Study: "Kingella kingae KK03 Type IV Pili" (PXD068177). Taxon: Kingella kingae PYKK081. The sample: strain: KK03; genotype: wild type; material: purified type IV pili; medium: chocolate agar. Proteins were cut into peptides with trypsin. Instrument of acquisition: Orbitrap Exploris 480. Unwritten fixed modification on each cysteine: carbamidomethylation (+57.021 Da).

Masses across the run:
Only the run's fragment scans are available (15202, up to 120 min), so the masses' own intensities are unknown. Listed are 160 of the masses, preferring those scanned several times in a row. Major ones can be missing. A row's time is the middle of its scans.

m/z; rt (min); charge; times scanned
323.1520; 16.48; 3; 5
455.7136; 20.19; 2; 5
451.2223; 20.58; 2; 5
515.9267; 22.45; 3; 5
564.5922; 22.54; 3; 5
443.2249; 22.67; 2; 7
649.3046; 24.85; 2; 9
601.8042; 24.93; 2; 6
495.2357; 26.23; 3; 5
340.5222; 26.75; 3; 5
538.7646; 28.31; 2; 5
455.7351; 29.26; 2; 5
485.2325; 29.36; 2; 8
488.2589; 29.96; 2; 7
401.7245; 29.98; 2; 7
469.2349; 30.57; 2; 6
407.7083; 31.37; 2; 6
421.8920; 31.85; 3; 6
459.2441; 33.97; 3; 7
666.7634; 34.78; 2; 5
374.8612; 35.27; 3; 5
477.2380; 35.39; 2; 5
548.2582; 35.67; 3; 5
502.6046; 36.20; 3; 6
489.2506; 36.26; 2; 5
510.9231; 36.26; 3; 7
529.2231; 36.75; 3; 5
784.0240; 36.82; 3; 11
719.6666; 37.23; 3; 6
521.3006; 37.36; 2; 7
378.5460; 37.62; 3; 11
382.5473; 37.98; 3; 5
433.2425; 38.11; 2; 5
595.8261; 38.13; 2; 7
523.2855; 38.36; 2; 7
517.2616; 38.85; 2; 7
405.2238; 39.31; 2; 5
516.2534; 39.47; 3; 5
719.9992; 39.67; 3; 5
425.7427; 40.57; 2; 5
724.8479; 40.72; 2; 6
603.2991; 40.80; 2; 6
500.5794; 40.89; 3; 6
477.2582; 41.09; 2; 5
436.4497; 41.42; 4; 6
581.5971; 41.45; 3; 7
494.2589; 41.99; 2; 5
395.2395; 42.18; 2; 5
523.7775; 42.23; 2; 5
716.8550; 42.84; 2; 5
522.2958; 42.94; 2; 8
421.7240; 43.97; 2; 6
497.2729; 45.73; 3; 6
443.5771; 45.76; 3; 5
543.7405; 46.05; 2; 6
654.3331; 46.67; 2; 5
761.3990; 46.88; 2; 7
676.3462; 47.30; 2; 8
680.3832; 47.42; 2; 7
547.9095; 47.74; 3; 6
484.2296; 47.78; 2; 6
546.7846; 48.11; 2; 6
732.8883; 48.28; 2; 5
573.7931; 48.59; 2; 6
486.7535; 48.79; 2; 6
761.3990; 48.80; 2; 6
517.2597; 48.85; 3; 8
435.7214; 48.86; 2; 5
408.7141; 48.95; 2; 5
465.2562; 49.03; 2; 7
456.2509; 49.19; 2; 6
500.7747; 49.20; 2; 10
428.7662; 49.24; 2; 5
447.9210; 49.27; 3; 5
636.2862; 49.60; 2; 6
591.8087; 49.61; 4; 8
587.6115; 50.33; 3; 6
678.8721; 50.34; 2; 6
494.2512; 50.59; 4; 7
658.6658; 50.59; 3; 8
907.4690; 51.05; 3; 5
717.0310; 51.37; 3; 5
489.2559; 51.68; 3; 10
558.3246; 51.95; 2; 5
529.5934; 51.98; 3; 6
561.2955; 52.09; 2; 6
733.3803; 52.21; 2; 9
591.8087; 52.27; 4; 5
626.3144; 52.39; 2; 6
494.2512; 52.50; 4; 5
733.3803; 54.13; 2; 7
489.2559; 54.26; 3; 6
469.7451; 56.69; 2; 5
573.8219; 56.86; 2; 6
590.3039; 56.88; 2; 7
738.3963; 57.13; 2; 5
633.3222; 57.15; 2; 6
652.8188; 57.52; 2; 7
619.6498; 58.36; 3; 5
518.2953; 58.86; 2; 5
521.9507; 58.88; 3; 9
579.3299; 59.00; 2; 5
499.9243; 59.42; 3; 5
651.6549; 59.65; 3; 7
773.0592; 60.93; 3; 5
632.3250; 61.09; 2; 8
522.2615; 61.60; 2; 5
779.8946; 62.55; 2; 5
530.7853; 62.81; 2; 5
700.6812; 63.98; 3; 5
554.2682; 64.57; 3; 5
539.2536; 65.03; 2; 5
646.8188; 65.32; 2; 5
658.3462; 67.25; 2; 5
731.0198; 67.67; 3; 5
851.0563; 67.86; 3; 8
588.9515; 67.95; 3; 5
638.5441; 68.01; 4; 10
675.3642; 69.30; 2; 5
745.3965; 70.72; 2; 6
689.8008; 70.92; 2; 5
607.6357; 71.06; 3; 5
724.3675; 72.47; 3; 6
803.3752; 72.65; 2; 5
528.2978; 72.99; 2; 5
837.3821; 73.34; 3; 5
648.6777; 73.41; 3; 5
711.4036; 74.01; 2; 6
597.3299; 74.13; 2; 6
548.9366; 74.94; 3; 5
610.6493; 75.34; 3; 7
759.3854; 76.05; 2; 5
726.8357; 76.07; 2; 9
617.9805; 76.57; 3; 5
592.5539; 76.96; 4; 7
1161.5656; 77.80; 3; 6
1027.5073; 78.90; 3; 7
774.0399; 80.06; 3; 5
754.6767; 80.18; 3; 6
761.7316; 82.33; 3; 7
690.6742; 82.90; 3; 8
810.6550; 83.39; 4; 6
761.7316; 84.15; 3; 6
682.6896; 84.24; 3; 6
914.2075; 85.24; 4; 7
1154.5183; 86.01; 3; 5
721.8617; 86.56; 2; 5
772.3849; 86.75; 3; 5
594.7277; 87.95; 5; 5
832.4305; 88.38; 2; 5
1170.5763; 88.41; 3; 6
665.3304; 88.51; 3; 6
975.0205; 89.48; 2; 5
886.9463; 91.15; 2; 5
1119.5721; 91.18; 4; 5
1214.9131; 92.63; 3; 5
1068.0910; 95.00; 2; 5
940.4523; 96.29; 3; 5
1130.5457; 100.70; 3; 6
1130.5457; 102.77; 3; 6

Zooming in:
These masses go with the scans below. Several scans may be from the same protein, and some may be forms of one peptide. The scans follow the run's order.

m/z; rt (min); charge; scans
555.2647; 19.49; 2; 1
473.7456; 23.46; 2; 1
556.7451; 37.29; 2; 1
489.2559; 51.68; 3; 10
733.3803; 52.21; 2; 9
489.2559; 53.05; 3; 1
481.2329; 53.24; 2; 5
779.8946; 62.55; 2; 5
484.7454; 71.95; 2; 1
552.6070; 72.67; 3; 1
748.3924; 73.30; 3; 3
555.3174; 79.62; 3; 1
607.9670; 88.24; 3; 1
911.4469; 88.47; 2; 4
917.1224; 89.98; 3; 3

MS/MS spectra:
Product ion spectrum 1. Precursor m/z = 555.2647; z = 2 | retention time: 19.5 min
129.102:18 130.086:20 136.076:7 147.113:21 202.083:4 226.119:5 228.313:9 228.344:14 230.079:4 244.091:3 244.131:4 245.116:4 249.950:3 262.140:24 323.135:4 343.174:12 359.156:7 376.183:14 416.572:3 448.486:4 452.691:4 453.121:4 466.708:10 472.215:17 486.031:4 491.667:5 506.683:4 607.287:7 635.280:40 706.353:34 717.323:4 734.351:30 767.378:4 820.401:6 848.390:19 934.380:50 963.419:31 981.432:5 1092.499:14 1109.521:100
Fragment matches: 129.102 = y(1)-H2O, 130.086 = y(1)-NH3, 136.076 = imm(Y), 147.113 = y(1), 202.083 = int. ND-CO, 230.079 = int. ND, 244.131 = y(2)-H2O, 245.116 = y(2)-NH3, 262.140 = y(2), 343.174 = b(3), 359.156 = y(3)-NH3, 376.183 = y(3), 472.215 = b(4), 607.287 = a(5), 635.280 = b(5), 706.353 = a(6), 717.323 = b(6)-NH3, 734.351 = b(6), 820.401 = a(7), 848.390 = b(7), 963.419 = b(8), 1109.521 = precursor
ID: RADEYVNDK (confidence 99%)
Source protein: Bacterial protein of uncharacterized function (DUF883) (NCTC10529_00029, A0AAX2J273)

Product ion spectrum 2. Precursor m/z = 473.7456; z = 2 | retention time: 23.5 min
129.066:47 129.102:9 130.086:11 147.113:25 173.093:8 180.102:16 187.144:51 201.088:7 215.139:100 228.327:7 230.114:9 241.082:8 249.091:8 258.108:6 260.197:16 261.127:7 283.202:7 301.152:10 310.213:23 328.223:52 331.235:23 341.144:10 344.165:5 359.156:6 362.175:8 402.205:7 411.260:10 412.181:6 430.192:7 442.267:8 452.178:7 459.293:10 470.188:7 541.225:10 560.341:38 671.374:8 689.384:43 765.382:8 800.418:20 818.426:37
Fragment matches: 129.066 = b(2), 129.102 = y(1)-H2O, 130.086 = y(1)-NH3, 147.113 = y(1), 173.093 = int. AE-CO, 201.088 = int. AE, 230.114 = a(3), 258.108 = b(3), 260.197 = y(2), 301.152 = int. TQA, 331.235 = y(3), 341.144 = int. ETQ-H2O, 359.156 = int. ETQ, 430.192 = int. ETQA, 442.267 = y(4)-NH3, 459.293 = y(4), 470.188 = b(5)-H2O, 560.341 = y(5), 671.374 = y(6)-H2O, 689.384 = y(6), 800.418 = y(7)-H2O, 818.426 = y(7)
ID: GAEETQALK (confidence 99%)
Source protein: Bacterial protein of uncharacterized function (DUF883) (NCTC10529_00029, A0AAX2J273)

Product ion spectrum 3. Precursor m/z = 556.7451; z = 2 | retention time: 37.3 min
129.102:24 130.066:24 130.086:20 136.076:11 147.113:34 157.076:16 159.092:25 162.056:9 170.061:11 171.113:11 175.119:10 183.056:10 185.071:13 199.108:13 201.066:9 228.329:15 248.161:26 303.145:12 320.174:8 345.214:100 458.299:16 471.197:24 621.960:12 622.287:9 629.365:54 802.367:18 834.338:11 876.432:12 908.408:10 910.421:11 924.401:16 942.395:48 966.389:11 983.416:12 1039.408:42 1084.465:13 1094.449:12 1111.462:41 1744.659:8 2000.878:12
Fragment matches: 129.102 = y(1)-H2O, 130.086 = y(1)-NH3, 136.076 = imm(Y), 147.113 = y(1), 171.113 = b(2), 942.395 = y(7), 966.389 = b(8)
ID: GIYHYCGDK (confidence 85%)
Source protein: dTDP-4-dehydrorhamnose reductase (rmlD, A0AAX2J3B3)

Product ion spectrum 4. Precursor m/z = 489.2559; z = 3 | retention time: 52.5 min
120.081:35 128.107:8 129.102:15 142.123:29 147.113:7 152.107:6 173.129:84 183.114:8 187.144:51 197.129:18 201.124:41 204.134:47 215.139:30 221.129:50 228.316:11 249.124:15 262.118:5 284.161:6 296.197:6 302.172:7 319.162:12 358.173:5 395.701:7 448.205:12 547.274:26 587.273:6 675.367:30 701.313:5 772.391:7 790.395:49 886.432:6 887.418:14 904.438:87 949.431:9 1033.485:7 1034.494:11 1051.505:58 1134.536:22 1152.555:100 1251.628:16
Fragment matches: 120.081 = imm(F), 129.102 = y(1)-H2O, 147.113 = y(1), 187.144 = a(2), 197.129 = b(2)-H2O, 215.139 = b(2), 1033.485 = y(9)-H2O, 1034.494 = y(9)-NH3, 1051.505 = y(9), 1251.628 = y(11)
ID: TITVEFLDTQGNK (confidence 90%)
Source protein: Peptide deformylase (def1, A0AAX2J4I1)
Likely interfering peptide: ITVTFNNKVEDGK (3+), giving 204.134 = y(2), 319.162 = y(3), 448.205 = y(4), 547.274 = y(5), 675.367 = y(6)

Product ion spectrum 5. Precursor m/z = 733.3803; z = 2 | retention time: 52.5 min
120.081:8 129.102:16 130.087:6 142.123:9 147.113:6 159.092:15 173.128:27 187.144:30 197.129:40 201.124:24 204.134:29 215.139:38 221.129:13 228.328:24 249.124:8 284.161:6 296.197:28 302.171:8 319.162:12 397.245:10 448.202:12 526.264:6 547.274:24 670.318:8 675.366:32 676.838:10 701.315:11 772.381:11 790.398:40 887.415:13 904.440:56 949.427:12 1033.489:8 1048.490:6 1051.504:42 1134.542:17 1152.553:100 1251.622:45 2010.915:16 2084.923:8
Fragment matches: 120.081 = imm(F), 129.102 = y(1)-H2O, 130.087 = y(1)-NH3, 147.113 = y(1), 173.128 = int. VT-CO, 187.144 = a(2), 197.129 = b(2)-H2O, 201.124 = int. VT, 215.139 = b(2), 296.197 = b(3)-H2O, 397.245 = b(4)-H2O, 1033.489 = y(9)-H2O, 1051.504 = y(9), 1134.542 = y(10)-H2O, 1152.553 = y(10), 1251.622 = y(11)
ID: TIVTEFLDTQGNK (confidence 50%) or TITVEFLDTQGNK (confidence 25%)

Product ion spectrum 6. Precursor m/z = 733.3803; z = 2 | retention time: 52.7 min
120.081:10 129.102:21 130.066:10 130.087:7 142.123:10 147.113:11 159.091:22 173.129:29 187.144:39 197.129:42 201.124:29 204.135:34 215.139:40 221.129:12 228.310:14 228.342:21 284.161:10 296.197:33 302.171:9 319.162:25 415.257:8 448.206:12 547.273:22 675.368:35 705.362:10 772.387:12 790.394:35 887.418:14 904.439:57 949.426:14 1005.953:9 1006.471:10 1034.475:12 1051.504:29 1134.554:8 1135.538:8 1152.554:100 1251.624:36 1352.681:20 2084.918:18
Fragment matches: 120.081 = imm(F), 129.102 = y(1)-H2O, 130.087 = y(1)-NH3, 147.113 = y(1), 173.129 = int. VT-CO, 187.144 = a(2), 197.129 = b(2)-H2O, 201.124 = int. VT, 215.139 = b(2), 296.197 = b(3)-H2O, 415.257 = b(4), 1034.475 = y(9)-NH3, 1051.504 = y(9), 1135.538 = y(10)-NH3, 1152.554 = y(10), 1251.624 = y(11)
ID: TIVTEFLDTQGNK (confidence 70%)

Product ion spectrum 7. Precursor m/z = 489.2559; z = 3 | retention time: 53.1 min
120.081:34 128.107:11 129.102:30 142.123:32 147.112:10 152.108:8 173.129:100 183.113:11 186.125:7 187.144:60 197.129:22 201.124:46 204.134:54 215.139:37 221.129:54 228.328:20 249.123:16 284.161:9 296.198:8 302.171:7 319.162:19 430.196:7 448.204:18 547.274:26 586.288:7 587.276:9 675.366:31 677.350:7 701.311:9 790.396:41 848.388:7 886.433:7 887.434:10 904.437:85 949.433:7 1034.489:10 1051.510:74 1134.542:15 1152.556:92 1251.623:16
Same precursor as scan 4. Shared peaks include that scan's b(2), y(1), y(9) and y(11).
Fragment matches: 120.081 = imm(F), 129.102 = y(1)-H2O, 147.112 = y(1), 187.144 = a(2), 197.129 = b(2)-H2O, 215.139 = b(2), 547.274 = y(5), 904.437 = y(8)-H2O, 1034.489 = y(9)-NH3, 1051.510 = y(9), 1251.623 = y(11)
ID: TITVEFLDTQGNK (confidence 85%)
Source protein: Peptide deformylase (def1, A0AAX2J4I1)

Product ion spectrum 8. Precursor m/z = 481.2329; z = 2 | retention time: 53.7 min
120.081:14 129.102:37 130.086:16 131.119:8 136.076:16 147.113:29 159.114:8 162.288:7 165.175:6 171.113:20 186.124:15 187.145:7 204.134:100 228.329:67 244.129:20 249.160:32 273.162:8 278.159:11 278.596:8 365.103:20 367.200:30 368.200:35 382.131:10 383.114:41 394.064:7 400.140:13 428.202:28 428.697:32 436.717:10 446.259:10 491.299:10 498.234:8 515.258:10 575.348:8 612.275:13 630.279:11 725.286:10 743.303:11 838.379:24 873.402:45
Fragment matches: -
ID: unknown

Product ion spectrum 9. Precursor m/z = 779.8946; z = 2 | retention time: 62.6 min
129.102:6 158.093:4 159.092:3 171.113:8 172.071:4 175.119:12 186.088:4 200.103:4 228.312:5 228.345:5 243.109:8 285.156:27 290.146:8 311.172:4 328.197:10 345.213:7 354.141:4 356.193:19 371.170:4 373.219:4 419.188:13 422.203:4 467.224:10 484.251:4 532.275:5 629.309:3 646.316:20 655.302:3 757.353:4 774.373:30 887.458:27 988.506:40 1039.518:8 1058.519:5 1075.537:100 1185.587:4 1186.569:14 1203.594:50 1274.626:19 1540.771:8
Fragment matches: 158.093 = y(1)-NH3, 171.113 = b(2), 172.071 = int. GN, 175.119 = y(1), 186.088 = int. NA, 200.103 = int. AQ, 243.109 = int. QN, 285.156 = b(3), 290.146 = y(2), 328.197 = a(4), 356.193 = b(4), 371.170 = int. GNAQ, 419.188 = y(3), 467.224 = b(5)-NH3, 484.251 = b(5), 532.275 = y(4), 629.309 = y(11)-NH3 2+, 646.316 = y(5), 655.302 = b(7)-NH3, 757.353 = y(6)-NH3, 774.373 = y(6), 887.458 = y(7), 988.506 = y(8), 1058.519 = y(9)-NH3, 1075.537 = y(9), 1185.587 = y(10)-H2O, 1186.569 = y(10)-NH3, 1203.594 = y(10), 1274.626 = y(11)
ID: LGNAQSTLQNLEDR (confidence 99%)
Source protein: Bacterial protein of uncharacterized function (DUF883) (NCTC10529_00029, A0AAX2J273)

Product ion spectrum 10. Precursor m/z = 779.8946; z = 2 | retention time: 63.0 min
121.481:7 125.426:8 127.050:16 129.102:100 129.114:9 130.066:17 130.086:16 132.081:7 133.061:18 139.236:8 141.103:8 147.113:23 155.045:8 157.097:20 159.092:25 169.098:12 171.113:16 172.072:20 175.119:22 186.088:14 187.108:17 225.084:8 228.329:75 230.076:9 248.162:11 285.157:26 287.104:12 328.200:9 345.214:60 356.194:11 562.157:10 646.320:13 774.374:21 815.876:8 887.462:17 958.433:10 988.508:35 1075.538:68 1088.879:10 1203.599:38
The same precursor as scan 9 and at about the same time. The peaks in common include scan 9's b(4), y(1), y(5), y(6), y(7), y(8), y(9) and y(10).
Fragment matches: 129.114 = imm(R), 171.113 = b(2), 175.119 = y(1), 285.157 = b(3), 328.200 = a(4), 356.194 = b(4), 646.320 = y(5), 774.374 = y(6), 887.462 = y(7), 988.508 = y(8), 1075.538 = y(9), 1203.599 = y(10)
ID: LGNAQSTLQNLEDR (confidence 99%)
Source protein: Bacterial protein of uncharacterized function (DUF883) (NCTC10529_00029, A0AAX2J273)

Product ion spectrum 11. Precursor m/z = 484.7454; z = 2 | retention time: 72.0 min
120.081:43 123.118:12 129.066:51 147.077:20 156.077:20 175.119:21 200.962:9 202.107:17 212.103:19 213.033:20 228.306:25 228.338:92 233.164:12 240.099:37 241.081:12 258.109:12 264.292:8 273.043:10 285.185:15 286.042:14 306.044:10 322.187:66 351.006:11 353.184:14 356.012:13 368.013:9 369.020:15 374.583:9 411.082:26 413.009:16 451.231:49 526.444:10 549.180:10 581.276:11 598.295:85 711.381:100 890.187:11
Fragment matches: 120.081 = imm(F), 175.119 = y(1), 240.099 = b(2)-H2O, 241.081 = b(2)-NH3, 258.109 = b(2), 322.187 = y(2), 353.184 = b(3)-H2O, 451.231 = y(3), 581.276 = y(4)-NH3, 598.295 = y(4), 711.381 = y(5)
ID: EQLFEFR (confidence 99%)
Source protein: NemA protein (NCTC10529_01349, A0AAX2J3X5)

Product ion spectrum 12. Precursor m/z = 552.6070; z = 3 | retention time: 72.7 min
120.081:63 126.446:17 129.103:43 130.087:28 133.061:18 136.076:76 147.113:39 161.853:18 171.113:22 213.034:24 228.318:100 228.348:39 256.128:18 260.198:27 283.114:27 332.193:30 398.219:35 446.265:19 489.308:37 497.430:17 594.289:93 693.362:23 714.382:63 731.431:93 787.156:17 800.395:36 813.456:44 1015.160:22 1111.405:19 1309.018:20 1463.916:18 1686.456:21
Fragment matches: 120.081 = imm(F), 129.103 = y(1)-H2O, 130.087 = y(1)-NH3, 136.076 = imm(Y), 147.113 = y(1), 332.193 = y(3), 398.219 = b(3), 594.289 = y(5), 693.362 = y(6), 800.395 = b(7)
ID: FIHLSSDYVFDGQK (confidence 90%)
Source protein: dTDP-4-dehydrorhamnose reductase (rmlD, A0AAX2J3B3)

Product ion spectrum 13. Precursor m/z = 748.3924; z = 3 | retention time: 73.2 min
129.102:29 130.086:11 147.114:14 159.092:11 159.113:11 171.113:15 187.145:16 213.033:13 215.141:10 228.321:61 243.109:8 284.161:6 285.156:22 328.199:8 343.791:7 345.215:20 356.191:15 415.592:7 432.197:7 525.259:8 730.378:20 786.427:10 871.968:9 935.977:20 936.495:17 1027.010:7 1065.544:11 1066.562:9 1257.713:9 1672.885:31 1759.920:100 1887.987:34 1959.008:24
Against scan 9, the neutral mass is about 684.38 Da heavier. Shared peaks include that scan's b(2), b(3) and b(4). Shifted by that mass: that scan's y(8) to 1672.885 (y(14) here), y(9) to 1759.920 (y(15) here), y(10) to 1887.987 (y(16) here), y(11) to 1959.008 (y(17) here).
Fragment matches: 129.102 = y(1)-H2O, 130.086 = y(1)-NH3, 147.114 = y(1), 171.113 = b(2), 187.145 = int. TL-CO, 215.141 = int. TL, 243.109 = int. QN, 285.156 = b(3), 328.199 = a(4), 356.191 = b(4), 786.427 = y(13) 2+, 935.977 = y(16)-NH3 2+, 1065.544 = y(19) 2+, 1672.885 = y(14), 1759.920 = y(15), 1887.987 = y(16), 1959.008 = y(17)
ID: LGNAQSTLQNLEDRTVEQVK (confidence 90%)
Source protein: Bacterial protein of uncharacterized function (DUF883) (NCTC10529_00029, A0AAX2J273)

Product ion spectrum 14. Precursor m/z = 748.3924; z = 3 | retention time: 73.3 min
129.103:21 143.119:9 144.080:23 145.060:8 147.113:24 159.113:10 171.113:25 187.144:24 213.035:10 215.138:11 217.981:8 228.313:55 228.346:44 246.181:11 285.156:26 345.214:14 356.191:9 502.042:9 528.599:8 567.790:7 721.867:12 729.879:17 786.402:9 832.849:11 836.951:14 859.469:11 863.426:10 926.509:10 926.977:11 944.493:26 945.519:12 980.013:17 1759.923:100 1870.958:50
The same precursor as scan 13 and at about the same time. Recurring here: that scan's b(2), b(3), b(4), y(1) and y(15).
Fragment matches: 129.103 = y(1)-H2O, 143.119 = a(2), 147.113 = y(1), 171.113 = b(2), 187.144 = int. TL-CO, 215.138 = int. TL, 246.181 = y(2), 285.156 = b(3), 356.191 = b(4), 729.879 = y(12) 2+, 836.951 = y(14) 2+, 944.493 = y(16) 2+, 980.013 = y(17) 2+, 1759.923 = y(15), 1870.958 = y(16)-NH3
ID: LGNAQSTLQNLEDRTVEQVK (confidence 90%)
Source protein: Bacterial protein of uncharacterized function (DUF883) (NCTC10529_00029, A0AAX2J273)

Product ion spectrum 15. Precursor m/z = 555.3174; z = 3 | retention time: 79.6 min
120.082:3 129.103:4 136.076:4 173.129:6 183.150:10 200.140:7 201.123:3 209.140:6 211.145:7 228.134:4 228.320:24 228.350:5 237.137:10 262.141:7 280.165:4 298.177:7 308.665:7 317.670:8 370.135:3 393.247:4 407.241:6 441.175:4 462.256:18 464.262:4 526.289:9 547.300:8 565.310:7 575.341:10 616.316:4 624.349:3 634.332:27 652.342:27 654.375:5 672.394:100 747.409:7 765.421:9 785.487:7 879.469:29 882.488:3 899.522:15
Fragment matches: 129.103 = y(1)-H2O, 173.129 = int. SI-CO, 183.150 = int. IP-CO, 200.140 = int. IN-CO, 201.123 = int. SI, 209.140 = a(2), 211.145 = int. IP, 228.134 = int. IN, 237.137 = b(2), 262.141 = y(2), 280.165 = int. PLS-H2O, 298.177 = int. PLS, 317.670 = b(7)-H2O 2+, 393.247 = y(7) 2+, 407.241 = b(4), 462.256 = y(4), 464.262 = b(5), 526.289 = int. PLSLD, 547.300 = b(6)-H2O, 565.310 = b(6), 575.341 = y(5), 624.349 = a(7), 634.332 = b(7)-H2O, 652.342 = b(7), 672.394 = y(6), 747.409 = b(8)-H2O, 765.421 = b(8), 879.469 = b(9), 882.488 = y(8)-NH3, 899.522 = y(8)
ID: HVGLGTSINIPLSLDK (confidence 99%)
Source protein: NemA protein (NCTC10529_01349, A0AAX2J3X5)

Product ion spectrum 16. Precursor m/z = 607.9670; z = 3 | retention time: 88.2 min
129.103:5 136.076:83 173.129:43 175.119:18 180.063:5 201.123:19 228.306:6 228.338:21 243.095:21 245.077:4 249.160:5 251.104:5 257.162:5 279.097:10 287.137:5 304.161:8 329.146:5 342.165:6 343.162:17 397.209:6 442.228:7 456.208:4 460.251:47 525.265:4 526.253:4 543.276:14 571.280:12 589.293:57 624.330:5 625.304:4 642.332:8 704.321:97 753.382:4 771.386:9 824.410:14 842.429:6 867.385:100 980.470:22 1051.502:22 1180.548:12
Fragment matches: 136.076 = imm(Y), 173.129 = a(2), 175.119 = y(1), 201.123 = b(2), 245.077 = int. DE, 251.104 = int. YD-CO, 279.097 = int. YD, 287.137 = y(2)-NH3, 304.161 = y(2), 329.146 = int. NDV, 343.162 = int. LND, 442.228 = int. VLND, 460.251 = y(4), 525.265 = b(5)-H2O, 526.253 = y(9) 2+, 543.276 = b(5), 571.280 = y(5)-H2O, 589.293 = y(5), 624.330 = b(6)-H2O, 704.321 = y(6), 753.382 = b(7)-H2O, 771.386 = b(7), 824.410 = b(8)-H2O, 842.429 = b(8), 867.385 = y(7), 980.470 = y(8), 1051.502 = y(9), 1180.548 = y(10)
ID: TVLNDVEALYDEGVER (confidence 99%)
Source protein: Bacterial protein of uncharacterized function (DUF883) (NCTC10529_00029, A0AAX2J273)

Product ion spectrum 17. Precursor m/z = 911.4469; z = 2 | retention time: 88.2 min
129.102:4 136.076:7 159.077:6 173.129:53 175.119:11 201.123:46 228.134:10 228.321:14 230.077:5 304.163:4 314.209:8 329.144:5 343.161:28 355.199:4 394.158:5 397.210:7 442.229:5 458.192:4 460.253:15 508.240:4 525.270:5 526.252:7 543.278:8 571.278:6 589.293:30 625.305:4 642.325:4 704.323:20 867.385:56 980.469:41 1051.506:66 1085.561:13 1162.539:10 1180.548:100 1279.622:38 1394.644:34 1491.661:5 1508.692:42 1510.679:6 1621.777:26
The same neutral mass as scan 16, in a different charge state and at about the same time. The peaks in common include scan 16's y(4), y(5), y(6), y(7), y(8), y(9), y(9) 2+ and y(10).
Fragment matches: 136.076 = imm(Y), 173.129 = a(2), 175.119 = y(1), 201.123 = b(2), 228.134 = int. LN, 230.077 = int. ND, 304.163 = y(2), 314.209 = b(3), 329.144 = int. NDV, 343.161 = int. LND, 442.229 = int. VLND, 460.253 = y(4), 525.270 = b(5)-H2O, 526.252 = y(9) 2+, 543.278 = b(5), 571.278 = y(5)-H2O, 589.293 = y(5), 704.323 = y(6), 867.385 = y(7), 980.469 = y(8), 1051.506 = y(9), 1162.539 = y(10)-H2O, 1180.548 = y(10), 1279.622 = y(11), 1394.644 = y(12), 1491.661 = y(13)-NH3, 1508.692 = y(13), 1621.777 = y(14)
ID: TVLNDVEALYDEGVER (confidence 99%)
Source protein: Bacterial protein of uncharacterized function (DUF883) (NCTC10529_00029, A0AAX2J273)

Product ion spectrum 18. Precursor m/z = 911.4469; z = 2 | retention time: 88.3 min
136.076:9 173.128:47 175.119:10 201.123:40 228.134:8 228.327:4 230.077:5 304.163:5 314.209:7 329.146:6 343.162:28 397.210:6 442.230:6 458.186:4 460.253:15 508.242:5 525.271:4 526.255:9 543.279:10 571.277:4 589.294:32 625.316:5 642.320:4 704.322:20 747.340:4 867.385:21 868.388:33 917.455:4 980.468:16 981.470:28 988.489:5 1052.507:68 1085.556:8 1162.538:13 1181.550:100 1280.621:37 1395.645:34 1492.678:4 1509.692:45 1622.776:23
The same precursor as scan 17 and at about the same time. The peaks in common include that scan's y(1), y(2), y(4), y(5), y(6), y(7), y(8) and y(9) 2+.
Fragment matches: 136.076 = imm(Y), 173.128 = a(2), 175.119 = y(1), 201.123 = b(2), 304.163 = y(2), 314.209 = b(3), 329.146 = int. NDV, 343.162 = int. LND, 442.230 = int. VLND, 458.186 = int. NDVE, 460.253 = y(4), 525.271 = b(5)-H2O, 526.255 = y(9) 2+, 543.279 = b(5), 589.294 = y(5), 625.316 = b(6)-NH3, 704.322 = y(6), 867.385 = y(7), 980.468 = y(8), 1162.538 = y(10)-H2O
ID: TVLNDVEALYDEGVER (confidence 99%)
Source protein: Bacterial protein of uncharacterized function (DUF883) (NCTC10529_00029, A0AAX2J273)

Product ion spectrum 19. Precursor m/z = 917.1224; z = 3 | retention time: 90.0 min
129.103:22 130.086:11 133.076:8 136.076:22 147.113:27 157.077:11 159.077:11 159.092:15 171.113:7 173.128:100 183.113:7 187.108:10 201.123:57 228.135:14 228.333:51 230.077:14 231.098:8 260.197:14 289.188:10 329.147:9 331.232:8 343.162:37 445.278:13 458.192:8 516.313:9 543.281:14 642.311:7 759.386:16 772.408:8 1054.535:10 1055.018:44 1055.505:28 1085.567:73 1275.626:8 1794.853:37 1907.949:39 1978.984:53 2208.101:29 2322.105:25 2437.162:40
Against scan 17, the neutral mass is about 927.47 Da heavier. Recurring here: scan 17's b(2) and b(5). Moved by the same mass: that scan's y(7) to 1794.853 (y(16) here), y(8) to 1907.949 (y(17) here), y(9) to 1978.984 (y(18) here), y(12) to 2322.105 (y(21) here).
Fragment matches: 129.103 = y(1)-H2O, 130.086 = y(1)-NH3, 136.076 = imm(Y), 147.113 = y(1), 173.128 = a(2), 183.113 = b(2)-H2O, 201.123 = b(2), 228.135 = int. LN, 230.077 = int. ND, 231.098 = int. ET, 260.197 = y(2), 329.147 = int. NDV, 331.232 = y(3), 343.162 = int. LND, 458.192 = int. NDVE, 543.281 = b(5), 1085.567 = y(10)-NH3, 1794.853 = y(16), 1907.949 = y(17), 1978.984 = y(18), 2322.105 = y(21)
ID: TVLNDVEALYDEGVERGAEETQALK (confidence 90%)
Source protein: Bacterial protein of uncharacterized function (DUF883) (NCTC10529_00029, A0AAX2J273)

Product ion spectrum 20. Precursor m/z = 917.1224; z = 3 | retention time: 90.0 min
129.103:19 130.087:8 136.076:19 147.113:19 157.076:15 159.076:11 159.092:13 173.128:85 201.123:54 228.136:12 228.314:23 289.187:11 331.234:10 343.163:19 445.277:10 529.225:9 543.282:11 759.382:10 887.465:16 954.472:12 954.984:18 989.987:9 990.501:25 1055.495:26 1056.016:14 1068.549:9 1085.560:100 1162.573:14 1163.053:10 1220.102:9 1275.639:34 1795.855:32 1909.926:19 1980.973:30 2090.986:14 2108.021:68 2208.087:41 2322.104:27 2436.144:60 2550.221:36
Same precursor as scan 19 and at about the same time. Recurring here: scan 19's b(2), b(5), y(1), y(3) and y(21).
Fragment matches: 129.103 = y(1)-H2O, 130.087 = y(1)-NH3, 136.076 = imm(Y), 147.113 = y(1), 173.128 = a(2), 201.123 = b(2), 228.136 = int. LN, 331.234 = y(3), 343.163 = int. LND, 543.282 = b(5), 954.472 = y(17) 2+, 989.987 = y(18) 2+, 1085.560 = y(10)-NH3, 2090.986 = y(19)-NH3, 2108.021 = y(19), 2322.104 = y(21), 2436.144 = y(22)
ID: TVLNDVEALYDEGVERGAEETQALK (confidence 90%)
Source protein: Bacterial protein of uncharacterized function (DUF883) (NCTC10529_00029, A0AAX2J273)

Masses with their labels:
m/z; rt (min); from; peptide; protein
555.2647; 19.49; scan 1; RADEYVNDK; Bacterial protein of uncharacterized function (DUF883) (A0AAX2J273)
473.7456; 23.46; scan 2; GAEETQALK; Bacterial protein of uncharacterized function (DUF883) (A0AAX2J273)
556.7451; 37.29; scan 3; GIYHYCGDK; rmlD
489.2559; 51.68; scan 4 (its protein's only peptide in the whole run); TITVEFLDTQGNK; def1 (rests on one peptide)
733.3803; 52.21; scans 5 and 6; TIVTEFLDTQGNK (uncertain); -
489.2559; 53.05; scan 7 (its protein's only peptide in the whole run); TITVEFLDTQGNK; def1 (rests on one peptide)
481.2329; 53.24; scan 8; unknown; -
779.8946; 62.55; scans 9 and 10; LGNAQSTLQNLEDR; Bacterial protein of uncharacterized function (DUF883) (A0AAX2J273)
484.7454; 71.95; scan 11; EQLFEFR; NemA protein (A0AAX2J3X5)
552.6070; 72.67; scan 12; FIHLSSDYVFDGQK; rmlD
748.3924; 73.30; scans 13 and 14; LGNAQSTLQNLEDRTVEQVK; Bacterial protein of uncharacterized function (DUF883) (A0AAX2J273)
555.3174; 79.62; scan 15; HVGLGTSINIPLSLDK; NemA protein (A0AAX2J3X5)
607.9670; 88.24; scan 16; TVLNDVEALYDEGVER; Bacterial protein of uncharacterized function (DUF883) (A0AAX2J273)
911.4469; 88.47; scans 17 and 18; TVLNDVEALYDEGVER; Bacterial protein of uncharacterized function (DUF883) (A0AAX2J273)
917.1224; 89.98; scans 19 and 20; TVLNDVEALYDEGVERGAEETQALK; Bacterial protein of uncharacterized function (DUF883) (A0AAX2J273)

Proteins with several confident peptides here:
- Scans 1, 2, 9, 10, 13, 14, 16, 17, 18, 19 and 20: 6 peptides of Bacterial protein of uncharacterized function (DUF883) (NCTC10529_00029, A0AAX2J273). These scans cover residues 18-42, 49-68 and 73-81 of its 103 residues.
- Scans 3 and 12: 2 peptides of dTDP-4-dehydrorhamnose reductase (rmlD, A0AAX2J3B3). These scans cover residues 95-108 and 206-214 of its 289 residues.
- Scans 11 and 15: 2 peptides of NemA protein (NCTC10529_01349, A0AAX2J3X5). These scans cover residues 40-55 and 125-131 of its 162 residues.